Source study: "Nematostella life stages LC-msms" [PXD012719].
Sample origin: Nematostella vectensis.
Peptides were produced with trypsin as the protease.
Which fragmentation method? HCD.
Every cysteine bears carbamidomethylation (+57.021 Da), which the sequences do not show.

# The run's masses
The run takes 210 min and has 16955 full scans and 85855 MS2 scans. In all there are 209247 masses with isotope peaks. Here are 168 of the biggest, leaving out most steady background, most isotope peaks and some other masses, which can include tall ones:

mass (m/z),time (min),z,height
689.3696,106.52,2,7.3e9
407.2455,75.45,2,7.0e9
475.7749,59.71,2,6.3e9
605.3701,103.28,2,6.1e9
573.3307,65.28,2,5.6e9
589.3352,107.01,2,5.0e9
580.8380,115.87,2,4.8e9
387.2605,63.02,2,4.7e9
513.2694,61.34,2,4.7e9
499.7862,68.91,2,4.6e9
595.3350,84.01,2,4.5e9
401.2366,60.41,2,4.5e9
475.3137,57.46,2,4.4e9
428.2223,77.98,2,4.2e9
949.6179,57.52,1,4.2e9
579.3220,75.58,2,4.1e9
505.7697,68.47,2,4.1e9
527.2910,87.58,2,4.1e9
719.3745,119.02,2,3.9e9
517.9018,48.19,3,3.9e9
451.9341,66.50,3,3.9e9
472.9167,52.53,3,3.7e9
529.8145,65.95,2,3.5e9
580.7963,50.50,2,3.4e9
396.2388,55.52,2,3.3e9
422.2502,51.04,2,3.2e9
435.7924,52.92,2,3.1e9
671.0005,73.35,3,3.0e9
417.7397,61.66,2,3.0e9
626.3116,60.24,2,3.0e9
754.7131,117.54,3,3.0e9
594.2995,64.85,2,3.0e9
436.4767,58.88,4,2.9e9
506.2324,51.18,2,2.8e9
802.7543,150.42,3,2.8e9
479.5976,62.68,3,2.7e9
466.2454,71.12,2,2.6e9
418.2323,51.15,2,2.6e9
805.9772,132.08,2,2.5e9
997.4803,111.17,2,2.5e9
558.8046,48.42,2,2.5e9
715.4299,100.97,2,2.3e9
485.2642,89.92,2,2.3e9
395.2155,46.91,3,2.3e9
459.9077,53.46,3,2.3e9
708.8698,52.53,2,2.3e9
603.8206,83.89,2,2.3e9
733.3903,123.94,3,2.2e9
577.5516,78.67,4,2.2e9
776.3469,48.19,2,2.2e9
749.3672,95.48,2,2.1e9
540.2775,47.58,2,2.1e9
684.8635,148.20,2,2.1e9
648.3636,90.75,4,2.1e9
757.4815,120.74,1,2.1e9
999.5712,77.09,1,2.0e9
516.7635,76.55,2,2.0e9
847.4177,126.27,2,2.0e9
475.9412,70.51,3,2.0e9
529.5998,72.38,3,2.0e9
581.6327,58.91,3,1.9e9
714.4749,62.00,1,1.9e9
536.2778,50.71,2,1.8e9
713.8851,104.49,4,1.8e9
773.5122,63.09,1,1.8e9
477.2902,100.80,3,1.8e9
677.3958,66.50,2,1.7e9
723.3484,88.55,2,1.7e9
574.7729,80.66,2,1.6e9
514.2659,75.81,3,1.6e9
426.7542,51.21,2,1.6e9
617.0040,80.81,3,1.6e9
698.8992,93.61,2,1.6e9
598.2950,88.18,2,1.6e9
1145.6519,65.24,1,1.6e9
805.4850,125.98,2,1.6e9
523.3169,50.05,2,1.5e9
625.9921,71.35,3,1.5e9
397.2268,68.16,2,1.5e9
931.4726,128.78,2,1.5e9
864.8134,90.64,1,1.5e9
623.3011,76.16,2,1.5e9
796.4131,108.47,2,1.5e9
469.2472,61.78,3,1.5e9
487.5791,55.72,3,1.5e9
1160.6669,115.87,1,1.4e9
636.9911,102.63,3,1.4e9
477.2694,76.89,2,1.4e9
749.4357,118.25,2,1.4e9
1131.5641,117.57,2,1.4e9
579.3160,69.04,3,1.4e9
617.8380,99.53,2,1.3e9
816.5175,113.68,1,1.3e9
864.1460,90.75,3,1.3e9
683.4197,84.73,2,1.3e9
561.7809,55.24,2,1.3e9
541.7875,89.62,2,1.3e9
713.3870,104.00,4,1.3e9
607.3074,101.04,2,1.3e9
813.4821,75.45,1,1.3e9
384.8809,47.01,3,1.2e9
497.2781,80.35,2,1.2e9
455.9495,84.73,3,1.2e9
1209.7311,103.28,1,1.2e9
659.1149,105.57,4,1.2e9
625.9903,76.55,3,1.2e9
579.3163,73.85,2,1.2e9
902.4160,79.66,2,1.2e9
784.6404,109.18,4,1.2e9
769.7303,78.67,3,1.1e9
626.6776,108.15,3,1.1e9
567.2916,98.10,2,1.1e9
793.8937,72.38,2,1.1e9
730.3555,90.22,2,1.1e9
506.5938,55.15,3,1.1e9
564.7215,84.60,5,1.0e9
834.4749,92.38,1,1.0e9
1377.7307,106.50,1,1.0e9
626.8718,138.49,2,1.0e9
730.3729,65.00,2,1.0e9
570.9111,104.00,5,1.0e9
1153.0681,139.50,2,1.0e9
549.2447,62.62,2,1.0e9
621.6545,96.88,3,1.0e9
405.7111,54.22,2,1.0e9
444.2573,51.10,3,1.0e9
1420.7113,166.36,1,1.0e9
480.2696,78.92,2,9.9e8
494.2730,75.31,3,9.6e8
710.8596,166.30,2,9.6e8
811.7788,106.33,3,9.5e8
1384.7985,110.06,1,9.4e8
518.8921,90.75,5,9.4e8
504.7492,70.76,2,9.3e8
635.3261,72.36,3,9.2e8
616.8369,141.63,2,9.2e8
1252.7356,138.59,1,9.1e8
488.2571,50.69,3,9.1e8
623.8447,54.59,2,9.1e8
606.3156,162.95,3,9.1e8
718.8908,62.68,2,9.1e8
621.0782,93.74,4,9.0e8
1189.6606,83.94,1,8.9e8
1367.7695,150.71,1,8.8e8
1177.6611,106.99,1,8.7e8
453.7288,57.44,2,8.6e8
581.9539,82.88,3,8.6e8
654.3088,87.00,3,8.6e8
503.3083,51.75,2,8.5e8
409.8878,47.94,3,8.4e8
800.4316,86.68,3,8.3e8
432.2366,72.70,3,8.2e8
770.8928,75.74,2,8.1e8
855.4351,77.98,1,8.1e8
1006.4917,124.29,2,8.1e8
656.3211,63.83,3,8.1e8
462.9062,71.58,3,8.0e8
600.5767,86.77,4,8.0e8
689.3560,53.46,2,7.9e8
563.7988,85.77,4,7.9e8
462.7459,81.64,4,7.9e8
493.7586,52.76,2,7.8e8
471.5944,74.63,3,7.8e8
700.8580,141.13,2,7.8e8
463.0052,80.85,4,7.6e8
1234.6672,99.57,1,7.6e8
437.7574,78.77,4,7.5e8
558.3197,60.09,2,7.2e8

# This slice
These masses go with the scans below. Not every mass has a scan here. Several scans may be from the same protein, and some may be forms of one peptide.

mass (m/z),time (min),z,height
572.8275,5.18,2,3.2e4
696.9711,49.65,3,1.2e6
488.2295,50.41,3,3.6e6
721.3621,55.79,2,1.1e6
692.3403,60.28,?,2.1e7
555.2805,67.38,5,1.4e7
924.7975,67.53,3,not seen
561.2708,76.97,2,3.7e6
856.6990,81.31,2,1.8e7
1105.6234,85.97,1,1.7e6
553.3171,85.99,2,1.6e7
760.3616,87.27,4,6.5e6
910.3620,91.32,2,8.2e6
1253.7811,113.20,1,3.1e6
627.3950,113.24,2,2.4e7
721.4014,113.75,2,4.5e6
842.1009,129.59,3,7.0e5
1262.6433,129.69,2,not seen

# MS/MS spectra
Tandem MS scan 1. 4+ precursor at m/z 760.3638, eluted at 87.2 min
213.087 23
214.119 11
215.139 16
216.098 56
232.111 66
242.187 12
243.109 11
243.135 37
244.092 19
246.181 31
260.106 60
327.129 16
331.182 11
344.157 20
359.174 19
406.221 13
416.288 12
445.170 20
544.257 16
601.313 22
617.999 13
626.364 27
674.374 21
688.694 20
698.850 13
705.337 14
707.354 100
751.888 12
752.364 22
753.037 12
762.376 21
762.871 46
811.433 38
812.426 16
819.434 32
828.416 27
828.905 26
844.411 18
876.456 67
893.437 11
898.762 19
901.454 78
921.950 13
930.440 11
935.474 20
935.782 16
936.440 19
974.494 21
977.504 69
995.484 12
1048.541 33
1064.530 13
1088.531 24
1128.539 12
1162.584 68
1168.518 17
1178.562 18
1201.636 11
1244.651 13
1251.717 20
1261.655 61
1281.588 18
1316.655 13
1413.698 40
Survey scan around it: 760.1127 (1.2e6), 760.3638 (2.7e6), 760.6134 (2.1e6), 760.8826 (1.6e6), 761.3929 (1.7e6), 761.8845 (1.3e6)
Assignments:
246.181 → y(2) +VK
416.288 → y(4) +AV
674.374 → y(6) +EE
811.433 → y(7) +H
406.221 → y(7) 2+
974.494 → y(8) +Y
1088.531 → y(9) +N
1201.636 → y(10) +L
601.313 → y(10) 2+
1316.655 → y(11) +D
1413.698 → y(12) +P
707.354 → y(12) 2+
828.905 → y(14) 2+ +DQ
921.950 → y(16) 2+ +SV
995.484 → y(17) 2+ +F
752.364 → y(19) 3+ +HQ
844.411 → y(21) 3+ +YL
898.762 → y(22) 3+ +Y
216.098 → b(2) +TN
344.157 → b(3) +Q
698.850 → y(12)-NH3 2+
762.376 → y(13)-H2O 2+
762.871 → y(13)-NH3 2+
327.129 → b(3)-NH3
Sequence: TNQYYLHQFSVDQPDLNYHEEAVVK at M+1, probability 98%
From: Glycosyl hydrolase family 13 catalytic domain-containing protein (NEMVEDRAFT_v1g122234, A7SL23)

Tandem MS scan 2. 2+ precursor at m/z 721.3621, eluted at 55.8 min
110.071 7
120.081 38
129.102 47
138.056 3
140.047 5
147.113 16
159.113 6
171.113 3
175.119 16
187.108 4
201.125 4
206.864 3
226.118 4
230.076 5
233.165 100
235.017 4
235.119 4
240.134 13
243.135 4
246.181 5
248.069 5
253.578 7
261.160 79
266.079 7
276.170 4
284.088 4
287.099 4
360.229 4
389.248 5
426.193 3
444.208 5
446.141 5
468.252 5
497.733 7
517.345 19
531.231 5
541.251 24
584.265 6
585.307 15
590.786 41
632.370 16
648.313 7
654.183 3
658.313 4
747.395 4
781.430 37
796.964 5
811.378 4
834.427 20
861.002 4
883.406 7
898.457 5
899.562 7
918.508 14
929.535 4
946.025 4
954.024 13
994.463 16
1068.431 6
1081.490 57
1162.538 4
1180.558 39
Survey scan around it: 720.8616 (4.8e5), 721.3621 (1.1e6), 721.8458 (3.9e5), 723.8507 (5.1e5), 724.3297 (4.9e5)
Assignments:
175.119 → y(1) +R
389.248 → y(3) +TL
517.345 → y(4) +K
632.370 → y(5) +D
747.395 → y(6) +D
834.427 → y(7) +S
994.463 → y(8) +C
497.733 → y(8) 2+
1081.490 → y(9) +S
541.251 → y(9) 2+
1180.558 → y(10) +V
590.786 → y(10) 2+
261.160 → b(2) +FI
360.229 → b(3) +V
1162.538 → y(10)-H2O
233.165 → a(2)
159.113 → internal VS-CO
187.108 → internal VS
248.069 → internal SC
120.081 → imm F
Sequence: FIVSCSDDKTLR at M+1, probability 99%
From: Lissencephaly-1 homolog (v1g242515, A7S338)

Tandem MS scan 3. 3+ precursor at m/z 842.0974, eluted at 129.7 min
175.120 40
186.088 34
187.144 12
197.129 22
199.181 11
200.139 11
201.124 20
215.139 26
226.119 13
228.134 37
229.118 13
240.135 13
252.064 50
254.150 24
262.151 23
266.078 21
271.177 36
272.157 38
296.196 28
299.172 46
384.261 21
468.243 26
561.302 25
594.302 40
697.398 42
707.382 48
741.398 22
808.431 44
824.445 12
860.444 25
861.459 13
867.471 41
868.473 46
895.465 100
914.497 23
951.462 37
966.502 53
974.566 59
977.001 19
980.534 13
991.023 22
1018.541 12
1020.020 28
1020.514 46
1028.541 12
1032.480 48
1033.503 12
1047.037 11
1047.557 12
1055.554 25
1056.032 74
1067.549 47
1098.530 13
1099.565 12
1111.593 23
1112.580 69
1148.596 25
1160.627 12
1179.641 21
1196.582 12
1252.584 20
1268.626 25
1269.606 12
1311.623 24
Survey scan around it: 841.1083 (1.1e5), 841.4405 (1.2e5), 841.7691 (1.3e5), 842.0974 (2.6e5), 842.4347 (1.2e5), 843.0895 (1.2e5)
Assignments:
175.120 → y(1) +R
262.151 → y(2) +S
594.302 → y(5) +NFA
707.382 → y(6) +L
808.431 → y(7) +T
895.465 → y(8) +S
966.502 → y(9) +A
1067.549 → y(10) +T
1196.582 → y(11) +E
1311.623 → y(12) +D
272.157 → b(3) +TGI
860.444 → b(8)
1028.541 → b(10) +PA
1099.565 → b(11) +A
254.150 → b(3)-H2O
741.398 → b(7)-H2O
240.135 → internal PAA
468.243 → internal PAAID
Sequence: TGIICTITPAAIDETASTLNFASR at M+1, probability 99%
From: Centromere-associated protein E (NEMVEDRAFT_v1g194682, A7SY31)

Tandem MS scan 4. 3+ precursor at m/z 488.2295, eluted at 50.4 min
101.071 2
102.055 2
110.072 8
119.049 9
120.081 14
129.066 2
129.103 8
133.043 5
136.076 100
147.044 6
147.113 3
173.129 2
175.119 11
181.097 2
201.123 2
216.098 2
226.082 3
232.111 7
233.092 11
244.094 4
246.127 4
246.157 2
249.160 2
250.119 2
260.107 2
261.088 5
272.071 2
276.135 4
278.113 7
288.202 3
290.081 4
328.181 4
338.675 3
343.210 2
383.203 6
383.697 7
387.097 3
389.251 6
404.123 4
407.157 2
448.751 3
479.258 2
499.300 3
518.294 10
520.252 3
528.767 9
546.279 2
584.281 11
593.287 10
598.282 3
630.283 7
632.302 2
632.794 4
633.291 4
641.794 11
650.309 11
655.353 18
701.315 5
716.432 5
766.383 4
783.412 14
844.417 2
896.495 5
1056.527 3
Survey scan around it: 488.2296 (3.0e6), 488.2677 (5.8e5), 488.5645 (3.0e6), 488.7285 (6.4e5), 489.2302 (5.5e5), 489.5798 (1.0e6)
Assignments:
175.119 → y(1) +R
288.202 → y(2) +L
389.251 → y(3) +T
518.294 → y(4) +E
655.353 → y(5) +H
328.181 → y(5) 2+
783.412 → y(6) +Q
896.495 → y(7) +I
448.751 → y(7) 2+
1056.527 → y(8) +C
528.767 → y(8) 2+
593.287 → y(9) 2+ +E
650.309 → y(10) 2+ +N
278.113 → b(2) +YN
407.157 → b(3) +E
766.383 → y(6)-NH3
383.203 → y(6)-H2O 2+
383.697 → y(6)-NH3 2+
520.252 → y(8)-NH3 2+
584.281 → y(9)-H2O 2+
641.794 → y(10)-NH3 2+
260.107 → b(2)-H2O
261.088 → b(2)-NH3
250.119 → a(2)
216.098 → internal NE-CO
226.082 → internal NE-H2O
244.094 → internal NE
272.071 → internal EC-H2O
290.081 → internal EC
404.123 → internal NEC
101.071 → imm Q
102.055 → imm E
110.072 → imm H
133.043 → imm C(cam)
136.076 → imm Y
Sequence: YNECIQHETLR, probability 99%
From: Ubiquitin-conjugating enzyme E2 Z (NEMVEDRAFT_v1g158438, A7RGR4)

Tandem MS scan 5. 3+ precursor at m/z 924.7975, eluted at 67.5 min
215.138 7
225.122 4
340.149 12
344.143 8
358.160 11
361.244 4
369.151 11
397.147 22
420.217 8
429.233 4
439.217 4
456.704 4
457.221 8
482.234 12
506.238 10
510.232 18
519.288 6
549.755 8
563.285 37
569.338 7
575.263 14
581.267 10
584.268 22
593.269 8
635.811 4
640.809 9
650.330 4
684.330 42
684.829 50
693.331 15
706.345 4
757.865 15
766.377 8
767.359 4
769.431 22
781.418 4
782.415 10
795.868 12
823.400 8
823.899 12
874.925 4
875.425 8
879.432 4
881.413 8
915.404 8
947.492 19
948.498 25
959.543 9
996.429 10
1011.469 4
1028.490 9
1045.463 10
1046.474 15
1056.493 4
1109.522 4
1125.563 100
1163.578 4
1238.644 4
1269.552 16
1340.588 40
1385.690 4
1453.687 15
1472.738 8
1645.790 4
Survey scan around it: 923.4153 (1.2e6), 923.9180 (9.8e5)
Assignments:
420.217 → y(4)
519.288 → y(5) +V
769.431 → y(7) +HL
1028.490 → y(10) +SGD
1125.563 → y(11) +P
563.285 → y(11) 2+
1238.644 → y(12) +L
1385.690 → y(13) +F
1472.738 → y(14) +S
215.138 → b(2) +TL
456.704 → b(8) 2+
1011.469 → b(9) +V
506.238 → b(9) 2+
549.755 → b(10) 2+ +S
593.269 → b(11) 2+ +S
693.331 → b(13) 2+ +IS
1645.790 → b(15) +FL
823.400 → b(15) 2+
584.268 → b(11)-H2O 2+
640.809 → b(12)-H2O 2+
684.330 → b(13)-H2O 2+
757.865 → b(14)-H2O 2+
397.147 → internal SGDH
684.829 → b(13)-H2O 2+ 13C
823.899 → b(15) 2+ 13C
Sequence: TLHGHDHNVSSISFLPSGDHLVSASR at M+2, probability 90%
From: Lissencephaly-1 homolog (v1g242515, A7S338)

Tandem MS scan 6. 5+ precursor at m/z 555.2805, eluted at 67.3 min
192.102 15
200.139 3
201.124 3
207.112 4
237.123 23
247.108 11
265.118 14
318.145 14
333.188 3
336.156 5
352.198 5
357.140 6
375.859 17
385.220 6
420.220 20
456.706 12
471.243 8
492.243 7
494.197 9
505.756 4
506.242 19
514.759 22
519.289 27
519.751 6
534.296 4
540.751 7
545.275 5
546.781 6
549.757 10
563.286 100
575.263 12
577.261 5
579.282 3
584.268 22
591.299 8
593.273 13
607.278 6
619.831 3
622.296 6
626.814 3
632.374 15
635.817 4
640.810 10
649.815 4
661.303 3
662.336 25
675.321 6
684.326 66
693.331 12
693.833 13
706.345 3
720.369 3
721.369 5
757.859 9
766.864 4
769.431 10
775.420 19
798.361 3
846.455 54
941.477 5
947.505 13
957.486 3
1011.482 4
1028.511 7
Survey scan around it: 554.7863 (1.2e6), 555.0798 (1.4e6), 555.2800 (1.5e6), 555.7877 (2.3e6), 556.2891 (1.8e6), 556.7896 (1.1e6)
Assignments:
333.188 → y(3) +ASR
420.220 → y(4) +S
519.289 → y(5) +V
632.374 → y(6) +L
769.431 → y(7) +H
385.220 → y(7) 2+
941.477 → y(9) +GD
471.243 → y(9) 2+
1028.511 → y(10) +S
514.759 → y(10) 2+
563.286 → y(11) 2+ +P
375.859 → y(11) 3+
619.831 → y(12) 2+ +L
352.198 → b(3) +TLH
661.303 → b(6) +GHD
798.361 → b(7) +H
456.706 → b(8) 2+ +N
1011.482 → b(9) +V
506.242 → b(9) 2+
549.757 → b(10) 2+ +S
593.273 → b(11) 2+ +S
649.815 → b(12) 2+ +I
693.331 → b(13) 2+ +S
766.864 → b(14) 2+ +F
505.756 → y(10)-H2O 2+
540.751 → b(10)-H2O 2+
584.268 → b(11)-H2O 2+
640.810 → b(12)-H2O 2+
684.326 → b(13)-H2O 2+
757.859 → b(14)-H2O 2+
201.124 → internal SI
357.140 → internal PSGD
494.197 → internal PSGDH
693.833 → b(13) 2+ 13C
Sequence: TLHGHDHNVSSISFLPSGDHLVSASR at M+2, probability 99%
From: Lissencephaly-1 homolog (v1g242515, A7S338)

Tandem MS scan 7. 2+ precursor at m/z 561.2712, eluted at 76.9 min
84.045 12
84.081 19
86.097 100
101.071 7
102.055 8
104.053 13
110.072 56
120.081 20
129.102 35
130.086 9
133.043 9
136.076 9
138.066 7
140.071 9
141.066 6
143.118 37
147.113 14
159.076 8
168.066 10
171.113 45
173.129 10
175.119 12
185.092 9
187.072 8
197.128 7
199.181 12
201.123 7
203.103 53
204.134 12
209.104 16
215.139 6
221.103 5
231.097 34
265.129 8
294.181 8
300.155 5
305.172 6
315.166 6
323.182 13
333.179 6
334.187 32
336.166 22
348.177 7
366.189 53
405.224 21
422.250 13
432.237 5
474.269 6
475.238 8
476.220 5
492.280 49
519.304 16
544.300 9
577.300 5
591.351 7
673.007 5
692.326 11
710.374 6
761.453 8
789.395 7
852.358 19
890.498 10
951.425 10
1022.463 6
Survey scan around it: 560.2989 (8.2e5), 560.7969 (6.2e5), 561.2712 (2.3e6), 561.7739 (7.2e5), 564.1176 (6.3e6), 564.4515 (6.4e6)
Assignments:
147.113 → y(1) +K
204.134 → y(2) +G
333.179 → y(3) +E
577.300 → y(5) +ML
692.326 → y(6) +D
852.358 → y(7) +C
951.425 → y(8) +V
476.220 → y(8) 2+
1022.463 → y(9) +A
171.113 → b(2) +VA
129.102 → y(1)-H2O
130.086 → y(1)-NH3
315.166 → y(3)-H2O
143.118 → a(2)
300.155 → internal LEG
84.045 → imm E-H2O
84.081 → imm K-NH3
86.097 → imm L/I
102.055 → imm E
104.053 → imm M
133.043 → imm C(cam)
Sequence: VAVCDMLEGK, probability 99%
From: Ubiquitin-conjugating enzyme E2 Z (NEMVEDRAFT_v1g158438, A7RGR4)

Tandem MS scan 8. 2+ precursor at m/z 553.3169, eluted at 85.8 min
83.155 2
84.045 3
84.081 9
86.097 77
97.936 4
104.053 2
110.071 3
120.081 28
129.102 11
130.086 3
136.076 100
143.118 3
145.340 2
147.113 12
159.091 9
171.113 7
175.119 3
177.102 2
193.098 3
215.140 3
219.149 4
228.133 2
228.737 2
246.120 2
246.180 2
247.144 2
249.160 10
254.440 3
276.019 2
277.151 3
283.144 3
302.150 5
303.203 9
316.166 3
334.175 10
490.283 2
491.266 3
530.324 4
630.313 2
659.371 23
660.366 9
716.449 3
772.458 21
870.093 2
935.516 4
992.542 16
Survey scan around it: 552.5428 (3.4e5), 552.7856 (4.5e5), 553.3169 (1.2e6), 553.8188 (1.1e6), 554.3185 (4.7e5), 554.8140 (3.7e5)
Assignments:
147.113 → y(1) +K
246.180 → y(2) +V
303.203 → y(3) +G
530.324 → y(5) +NL
659.371 → y(6) +E
772.458 → y(7) +L
935.516 → y(8) +Y
992.542 → y(9) +G
171.113 → b(2) +LG
334.175 → b(3) +Y
129.102 → y(1)-H2O
130.086 → y(1)-NH3
316.166 → b(3)-H2O
143.118 → a(2)
228.133 → internal NL
84.045 → imm E-H2O
84.081 → imm K-NH3
86.097 → imm L/I
136.076 → imm Y
Sequence: LGYLENLGVK, probability 99%
From: Glycosyl hydrolase family 13 catalytic domain-containing protein (NEMVEDRAFT_v1g122234, A7SL23)

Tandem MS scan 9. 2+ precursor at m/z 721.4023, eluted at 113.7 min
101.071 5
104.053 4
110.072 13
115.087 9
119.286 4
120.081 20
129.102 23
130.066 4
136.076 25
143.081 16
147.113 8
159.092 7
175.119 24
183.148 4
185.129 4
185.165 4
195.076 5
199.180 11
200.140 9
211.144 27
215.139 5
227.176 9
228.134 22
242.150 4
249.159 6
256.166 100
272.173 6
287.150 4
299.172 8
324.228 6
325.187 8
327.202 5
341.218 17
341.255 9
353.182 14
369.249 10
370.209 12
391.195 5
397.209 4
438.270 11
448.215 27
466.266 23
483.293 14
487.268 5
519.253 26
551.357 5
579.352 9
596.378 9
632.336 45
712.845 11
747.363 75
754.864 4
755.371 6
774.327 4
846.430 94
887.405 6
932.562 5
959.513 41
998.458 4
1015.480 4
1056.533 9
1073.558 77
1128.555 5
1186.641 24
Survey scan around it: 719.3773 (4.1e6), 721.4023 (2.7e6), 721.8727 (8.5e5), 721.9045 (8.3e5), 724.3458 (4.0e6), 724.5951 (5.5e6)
Assignments:
175.119 → y(1) +R
391.195 → y(3) +SE
448.215 → y(4) +G
519.253 → y(5) +A
632.336 → y(6) +L
747.363 → y(7) +D
846.430 → y(8) +V
959.513 → y(9) +L
1073.558 → y(10) +N
1186.641 → y(11) +L
143.081 → b(2) +AA
256.166 → b(3) +L
369.249 → b(4) +L
483.293 → b(5) +N
596.378 → b(6) +L
1056.533 → y(10)-NH3
466.266 → b(5)-NH3
579.352 → b(6)-NH3
115.087 → a(2)
341.255 → a(4)
185.129 → internal AL
199.180 → internal LL-CO
200.140 → internal LN-CO
227.176 → internal LL
228.134 → internal LN
242.150 → internal LAG
327.202 → internal NLV
341.218 → internal LLN
Sequence: AALLNLVDLAGSER, probability 99%
From: Centromere-associated protein E (NEMVEDRAFT_v1g194682, A7SY31)

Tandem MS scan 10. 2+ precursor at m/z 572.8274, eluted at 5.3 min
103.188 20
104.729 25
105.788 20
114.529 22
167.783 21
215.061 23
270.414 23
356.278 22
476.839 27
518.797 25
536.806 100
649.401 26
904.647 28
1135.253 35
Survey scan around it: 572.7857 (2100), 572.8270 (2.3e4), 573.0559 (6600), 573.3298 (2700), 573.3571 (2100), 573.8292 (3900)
Assignments:
649.401 → b(5)
Sequence: RHNKLSPHR, probability 50% or none of these, probability 50%
From: Uncharacterized protein (NEMVEDRAFT_v1g248639, A7T2Z3), if the peptide is right

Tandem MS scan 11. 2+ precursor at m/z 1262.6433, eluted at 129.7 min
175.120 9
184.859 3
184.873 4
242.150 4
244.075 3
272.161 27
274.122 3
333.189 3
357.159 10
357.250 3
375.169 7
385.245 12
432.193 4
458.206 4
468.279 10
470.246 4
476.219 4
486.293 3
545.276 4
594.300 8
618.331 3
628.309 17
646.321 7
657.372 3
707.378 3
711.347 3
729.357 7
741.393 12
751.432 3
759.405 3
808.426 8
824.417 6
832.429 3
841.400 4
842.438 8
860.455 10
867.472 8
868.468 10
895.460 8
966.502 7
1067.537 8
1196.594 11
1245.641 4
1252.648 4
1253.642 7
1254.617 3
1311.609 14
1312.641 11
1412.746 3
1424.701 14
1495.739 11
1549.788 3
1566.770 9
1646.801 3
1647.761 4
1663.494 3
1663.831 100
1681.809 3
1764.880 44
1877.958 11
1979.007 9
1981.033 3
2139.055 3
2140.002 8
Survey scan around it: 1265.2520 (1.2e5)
Assignments:
175.120 → y(1) +R
333.189 → y(3) +AS
594.300 → y(5) +NF
707.378 → y(6) +L
808.426 → y(7) +T
895.460 → y(8) +S
966.502 → y(9) +A
1067.537 → y(10) +T
1196.594 → y(11) +E
1311.609 → y(12) +D
1424.701 → y(13) +I
1495.739 → y(14) +A
1566.770 → y(15) +A
1663.831 → y(16) +P
1764.880 → y(17) +T
1877.958 → y(18) +I
1979.007 → y(19) +T
2139.055 → y(20) +C
272.161 → b(3) +TGI
385.245 → b(4) +I
545.276 → b(5) +C
646.321 → b(6) +T
759.405 → b(7) +I
860.455 → b(8) +T
1646.801 → y(16)-NH3
628.309 → b(6)-H2O
741.393 → b(7)-H2O
842.438 → b(8)-H2O
357.250 → a(4)
618.331 → a(6)
1253.642 → p-NH3 2+
274.122 → internal IC
357.159 → internal ICT-H2O
375.169 → internal ICT
476.219 → internal CTIT
Sequence: TGIICTITPAAIDETASTLNFASR at M+1, probability 99%
From: Centromere-associated protein E (NEMVEDRAFT_v1g194682, A7SY31)

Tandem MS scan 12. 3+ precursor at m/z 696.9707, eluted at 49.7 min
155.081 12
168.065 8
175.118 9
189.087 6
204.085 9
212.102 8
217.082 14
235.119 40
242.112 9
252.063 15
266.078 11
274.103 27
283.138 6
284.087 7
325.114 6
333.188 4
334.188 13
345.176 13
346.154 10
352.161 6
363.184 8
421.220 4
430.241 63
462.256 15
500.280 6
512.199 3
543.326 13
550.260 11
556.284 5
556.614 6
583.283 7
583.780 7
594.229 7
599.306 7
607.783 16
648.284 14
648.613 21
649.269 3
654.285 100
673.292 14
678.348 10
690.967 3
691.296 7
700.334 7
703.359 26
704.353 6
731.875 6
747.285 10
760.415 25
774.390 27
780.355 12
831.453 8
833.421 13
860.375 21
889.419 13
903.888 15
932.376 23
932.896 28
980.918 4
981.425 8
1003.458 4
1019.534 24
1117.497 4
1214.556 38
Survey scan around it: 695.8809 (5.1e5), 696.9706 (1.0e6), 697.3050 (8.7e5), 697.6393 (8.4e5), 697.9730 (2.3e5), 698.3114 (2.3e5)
Assignments:
175.118 → y(1) +R
333.188 → y(3) +GT
430.241 → y(4) +P
543.326 → y(5) +L
703.359 → y(6) +C
774.390 → y(7) +A
889.419 → y(8) +D
1003.458 → y(9) +N
1117.497 → y(10) +N
1214.556 → y(11) +P
607.783 → y(11) 2+
700.334 → y(13) 2+ +GK
780.355 → y(14) 2+ +C
860.375 → y(15) 2+ +C
903.888 → y(16) 2+ +S
980.918 → y(18) 2+ +PG
654.285 → y(18) 3+
673.292 → y(19) 3+ +G
283.138 → b(4)
550.260 → y(10)-H2O 2+
352.161 → b(5)-H2O
512.199 → b(6)-H2O
690.967 → p-H2O 3+
691.296 → p-NH3 3+
212.102 → internal GPG
242.112 → internal PGS
346.154 → internal CGK
981.425 → y(18) 2+ 13C
Sequence: AGPGSCCGKPNNDACLPGTR, probability 99%
From: Tetraspanin (NEMVEDRAFT_v1g233752, A7SZI2)

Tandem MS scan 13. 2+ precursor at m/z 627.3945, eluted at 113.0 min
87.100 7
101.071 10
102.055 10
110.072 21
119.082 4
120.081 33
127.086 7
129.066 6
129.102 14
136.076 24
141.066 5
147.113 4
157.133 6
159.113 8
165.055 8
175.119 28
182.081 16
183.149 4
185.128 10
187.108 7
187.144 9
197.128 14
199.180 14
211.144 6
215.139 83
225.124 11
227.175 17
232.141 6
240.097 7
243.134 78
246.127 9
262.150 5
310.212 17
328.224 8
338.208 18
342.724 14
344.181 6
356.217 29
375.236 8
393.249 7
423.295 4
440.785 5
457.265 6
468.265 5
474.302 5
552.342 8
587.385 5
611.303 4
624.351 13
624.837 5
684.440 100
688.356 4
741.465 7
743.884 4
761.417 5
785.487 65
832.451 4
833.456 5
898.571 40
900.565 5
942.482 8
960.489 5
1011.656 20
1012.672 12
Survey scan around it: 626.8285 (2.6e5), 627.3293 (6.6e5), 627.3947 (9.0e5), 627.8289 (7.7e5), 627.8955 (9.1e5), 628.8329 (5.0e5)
Assignments:
175.119 → y(1) +R
262.150 → y(2) +S
375.236 → y(3) +I
474.302 → y(4) +V
587.385 → y(5) +L
684.440 → y(6) +P
342.724 → y(6) 2+
785.487 → y(7) +T
393.249 → y(7) 2+
898.571 → y(8) +L
1011.656 → y(9) +L
243.134 → b(2) +EL
356.217 → b(3) +L
440.785 → y(8)-H2O 2+
225.124 → b(2)-H2O
338.208 → b(3)-H2O
552.342 → b(5)-H2O
102.055 → a(1)
215.139 → a(2)
328.224 → a(3)
183.149 → internal PL-CO
199.180 → internal LL-CO
211.144 → internal PL
227.175 → internal LL
310.212 → internal PLV
423.295 → internal PLVI
Sequence: ELLLTPLVISR, probability 99%
From: Actin-related protein 2/3 complex subunit 4 (NEMVEDRAFT_v1g236559, A7RRG4)

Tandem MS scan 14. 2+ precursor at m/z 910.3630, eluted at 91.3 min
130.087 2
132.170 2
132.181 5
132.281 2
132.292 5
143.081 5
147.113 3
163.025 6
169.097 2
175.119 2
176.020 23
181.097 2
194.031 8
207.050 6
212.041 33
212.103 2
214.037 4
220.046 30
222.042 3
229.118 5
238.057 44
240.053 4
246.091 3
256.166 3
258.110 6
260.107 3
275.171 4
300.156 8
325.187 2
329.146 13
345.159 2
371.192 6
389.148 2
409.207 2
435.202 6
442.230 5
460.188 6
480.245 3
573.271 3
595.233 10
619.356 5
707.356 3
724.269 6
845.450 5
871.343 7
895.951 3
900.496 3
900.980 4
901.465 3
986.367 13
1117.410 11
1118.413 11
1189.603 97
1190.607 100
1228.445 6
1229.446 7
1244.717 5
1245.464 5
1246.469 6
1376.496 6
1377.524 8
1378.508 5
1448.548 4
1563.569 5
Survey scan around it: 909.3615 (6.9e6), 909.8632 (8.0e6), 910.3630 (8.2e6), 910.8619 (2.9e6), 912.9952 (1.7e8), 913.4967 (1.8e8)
Assignments:
147.113 → y(1) +K
275.171 → y(3) +GA
435.202 → y(4) +C
595.233 → y(5) +C
724.269 → y(6) +E
871.343 → y(7) +F
986.367 → y(8) +D
1117.410 → y(9) +M
1563.569 → y(13)
143.081 → b(2) +AA
256.166 → b(3) +I
371.192 → b(4) +D
442.230 → b(5) +A
573.271 → b(6) +M
130.087 → y(1)-NH3
1228.445 → y(10)-H2O
1118.413 → y(9) 13C
1229.446 → y(10)-H2O 13C
Sequence: AAIDAMQ(+0.98)MDFECCGAK at M+1, probability 85% or none of these, probability 15%
From: Tetraspanin (NEMVEDRAFT_v1g233752, A7SZI2)

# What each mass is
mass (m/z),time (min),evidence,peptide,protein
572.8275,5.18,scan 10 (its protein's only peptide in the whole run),RHNKLSPHR (uncertain),"Uncharacterized protein (A7T2Z3), if the peptide is right (rests on one peptide)"
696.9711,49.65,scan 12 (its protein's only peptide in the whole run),AGPGSCCGKPNNDACLPGTR,Tetraspanin (A7SZI2) (rests on one peptide)
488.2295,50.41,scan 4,YNECIQHETLR,Ubiquitin-conjugating enzyme E2 Z (A7RGR4)
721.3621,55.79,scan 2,FIVSCSDDKTLR at M+1,v1g242515
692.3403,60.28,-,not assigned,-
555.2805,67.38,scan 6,TLHGHDHNVSSISFLPSGDHLVSASR at M+2,v1g242515
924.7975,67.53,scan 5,TLHGHDHNVSSISFLPSGDHLVSASR at M+2,v1g242515
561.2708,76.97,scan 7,VAVCDMLEGK,Ubiquitin-conjugating enzyme E2 Z (A7RGR4)
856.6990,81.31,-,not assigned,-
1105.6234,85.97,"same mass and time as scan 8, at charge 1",LGYLENLGVK,Glycosyl hydrolase family 13 catalytic domain-containing protein (A7SL23)
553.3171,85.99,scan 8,LGYLENLGVK,Glycosyl hydrolase family 13 catalytic domain-containing protein (A7SL23)
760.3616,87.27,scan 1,TNQYYLHQFSVDQPDLNYHEEAVVK at M+1,Glycosyl hydrolase family 13 catalytic domain-containing protein (A7SL23)
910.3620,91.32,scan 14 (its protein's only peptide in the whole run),AAIDAMQ(+0.98)MDFECCGAK at M+1,Tetraspanin (A7SZI2) (rests on one peptide)
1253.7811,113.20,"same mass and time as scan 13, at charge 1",ELLLTPLVISR,Actin-related protein 2/3 complex subunit 4 (A7RRG4)
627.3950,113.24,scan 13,ELLLTPLVISR,Actin-related protein 2/3 complex subunit 4 (A7RRG4)
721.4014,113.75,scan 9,AALLNLVDLAGSER,Centromere-associated protein E (A7SY31)
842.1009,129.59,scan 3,TGIICTITPAAIDETASTLNFASR at M+1,Centromere-associated protein E (A7SY31)
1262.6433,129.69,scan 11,TGIICTITPAAIDETASTLNFASR at M+1,Centromere-associated protein E (A7SY31)

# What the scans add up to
- Scans 1 and 8: 2 peptides of Glycosyl hydrolase family 13 catalytic domain-containing protein (NEMVEDRAFT_v1g122234, A7SL23). These scans cover residues 9-18 and 113-137 of its 195 residues.
- Scans 2, 5 and 6: 2 peptides of Lissencephaly-1 homolog (v1g242515, A7S338). These scans cover residues 185-210 and 351-362 of its 409 residues.
- Scans 3, 9 and 11: 2 peptides of Centromere-associated protein E (NEMVEDRAFT_v1g194682, A7SY31). These scans cover residues 219-232 and 291-314 of its 577 residues.
- Scans 4 and 7: 2 peptides of Ubiquitin-conjugating enzyme E2 Z (NEMVEDRAFT_v1g158438, A7RGR4). These scans cover residues 170-190 of its 274 residues.
- Scans 12 and 14: 2 peptides of Tetraspanin (NEMVEDRAFT_v1g233752, A7SZI2). These scans cover residues 131-146 and 161-180 of its 231 residues.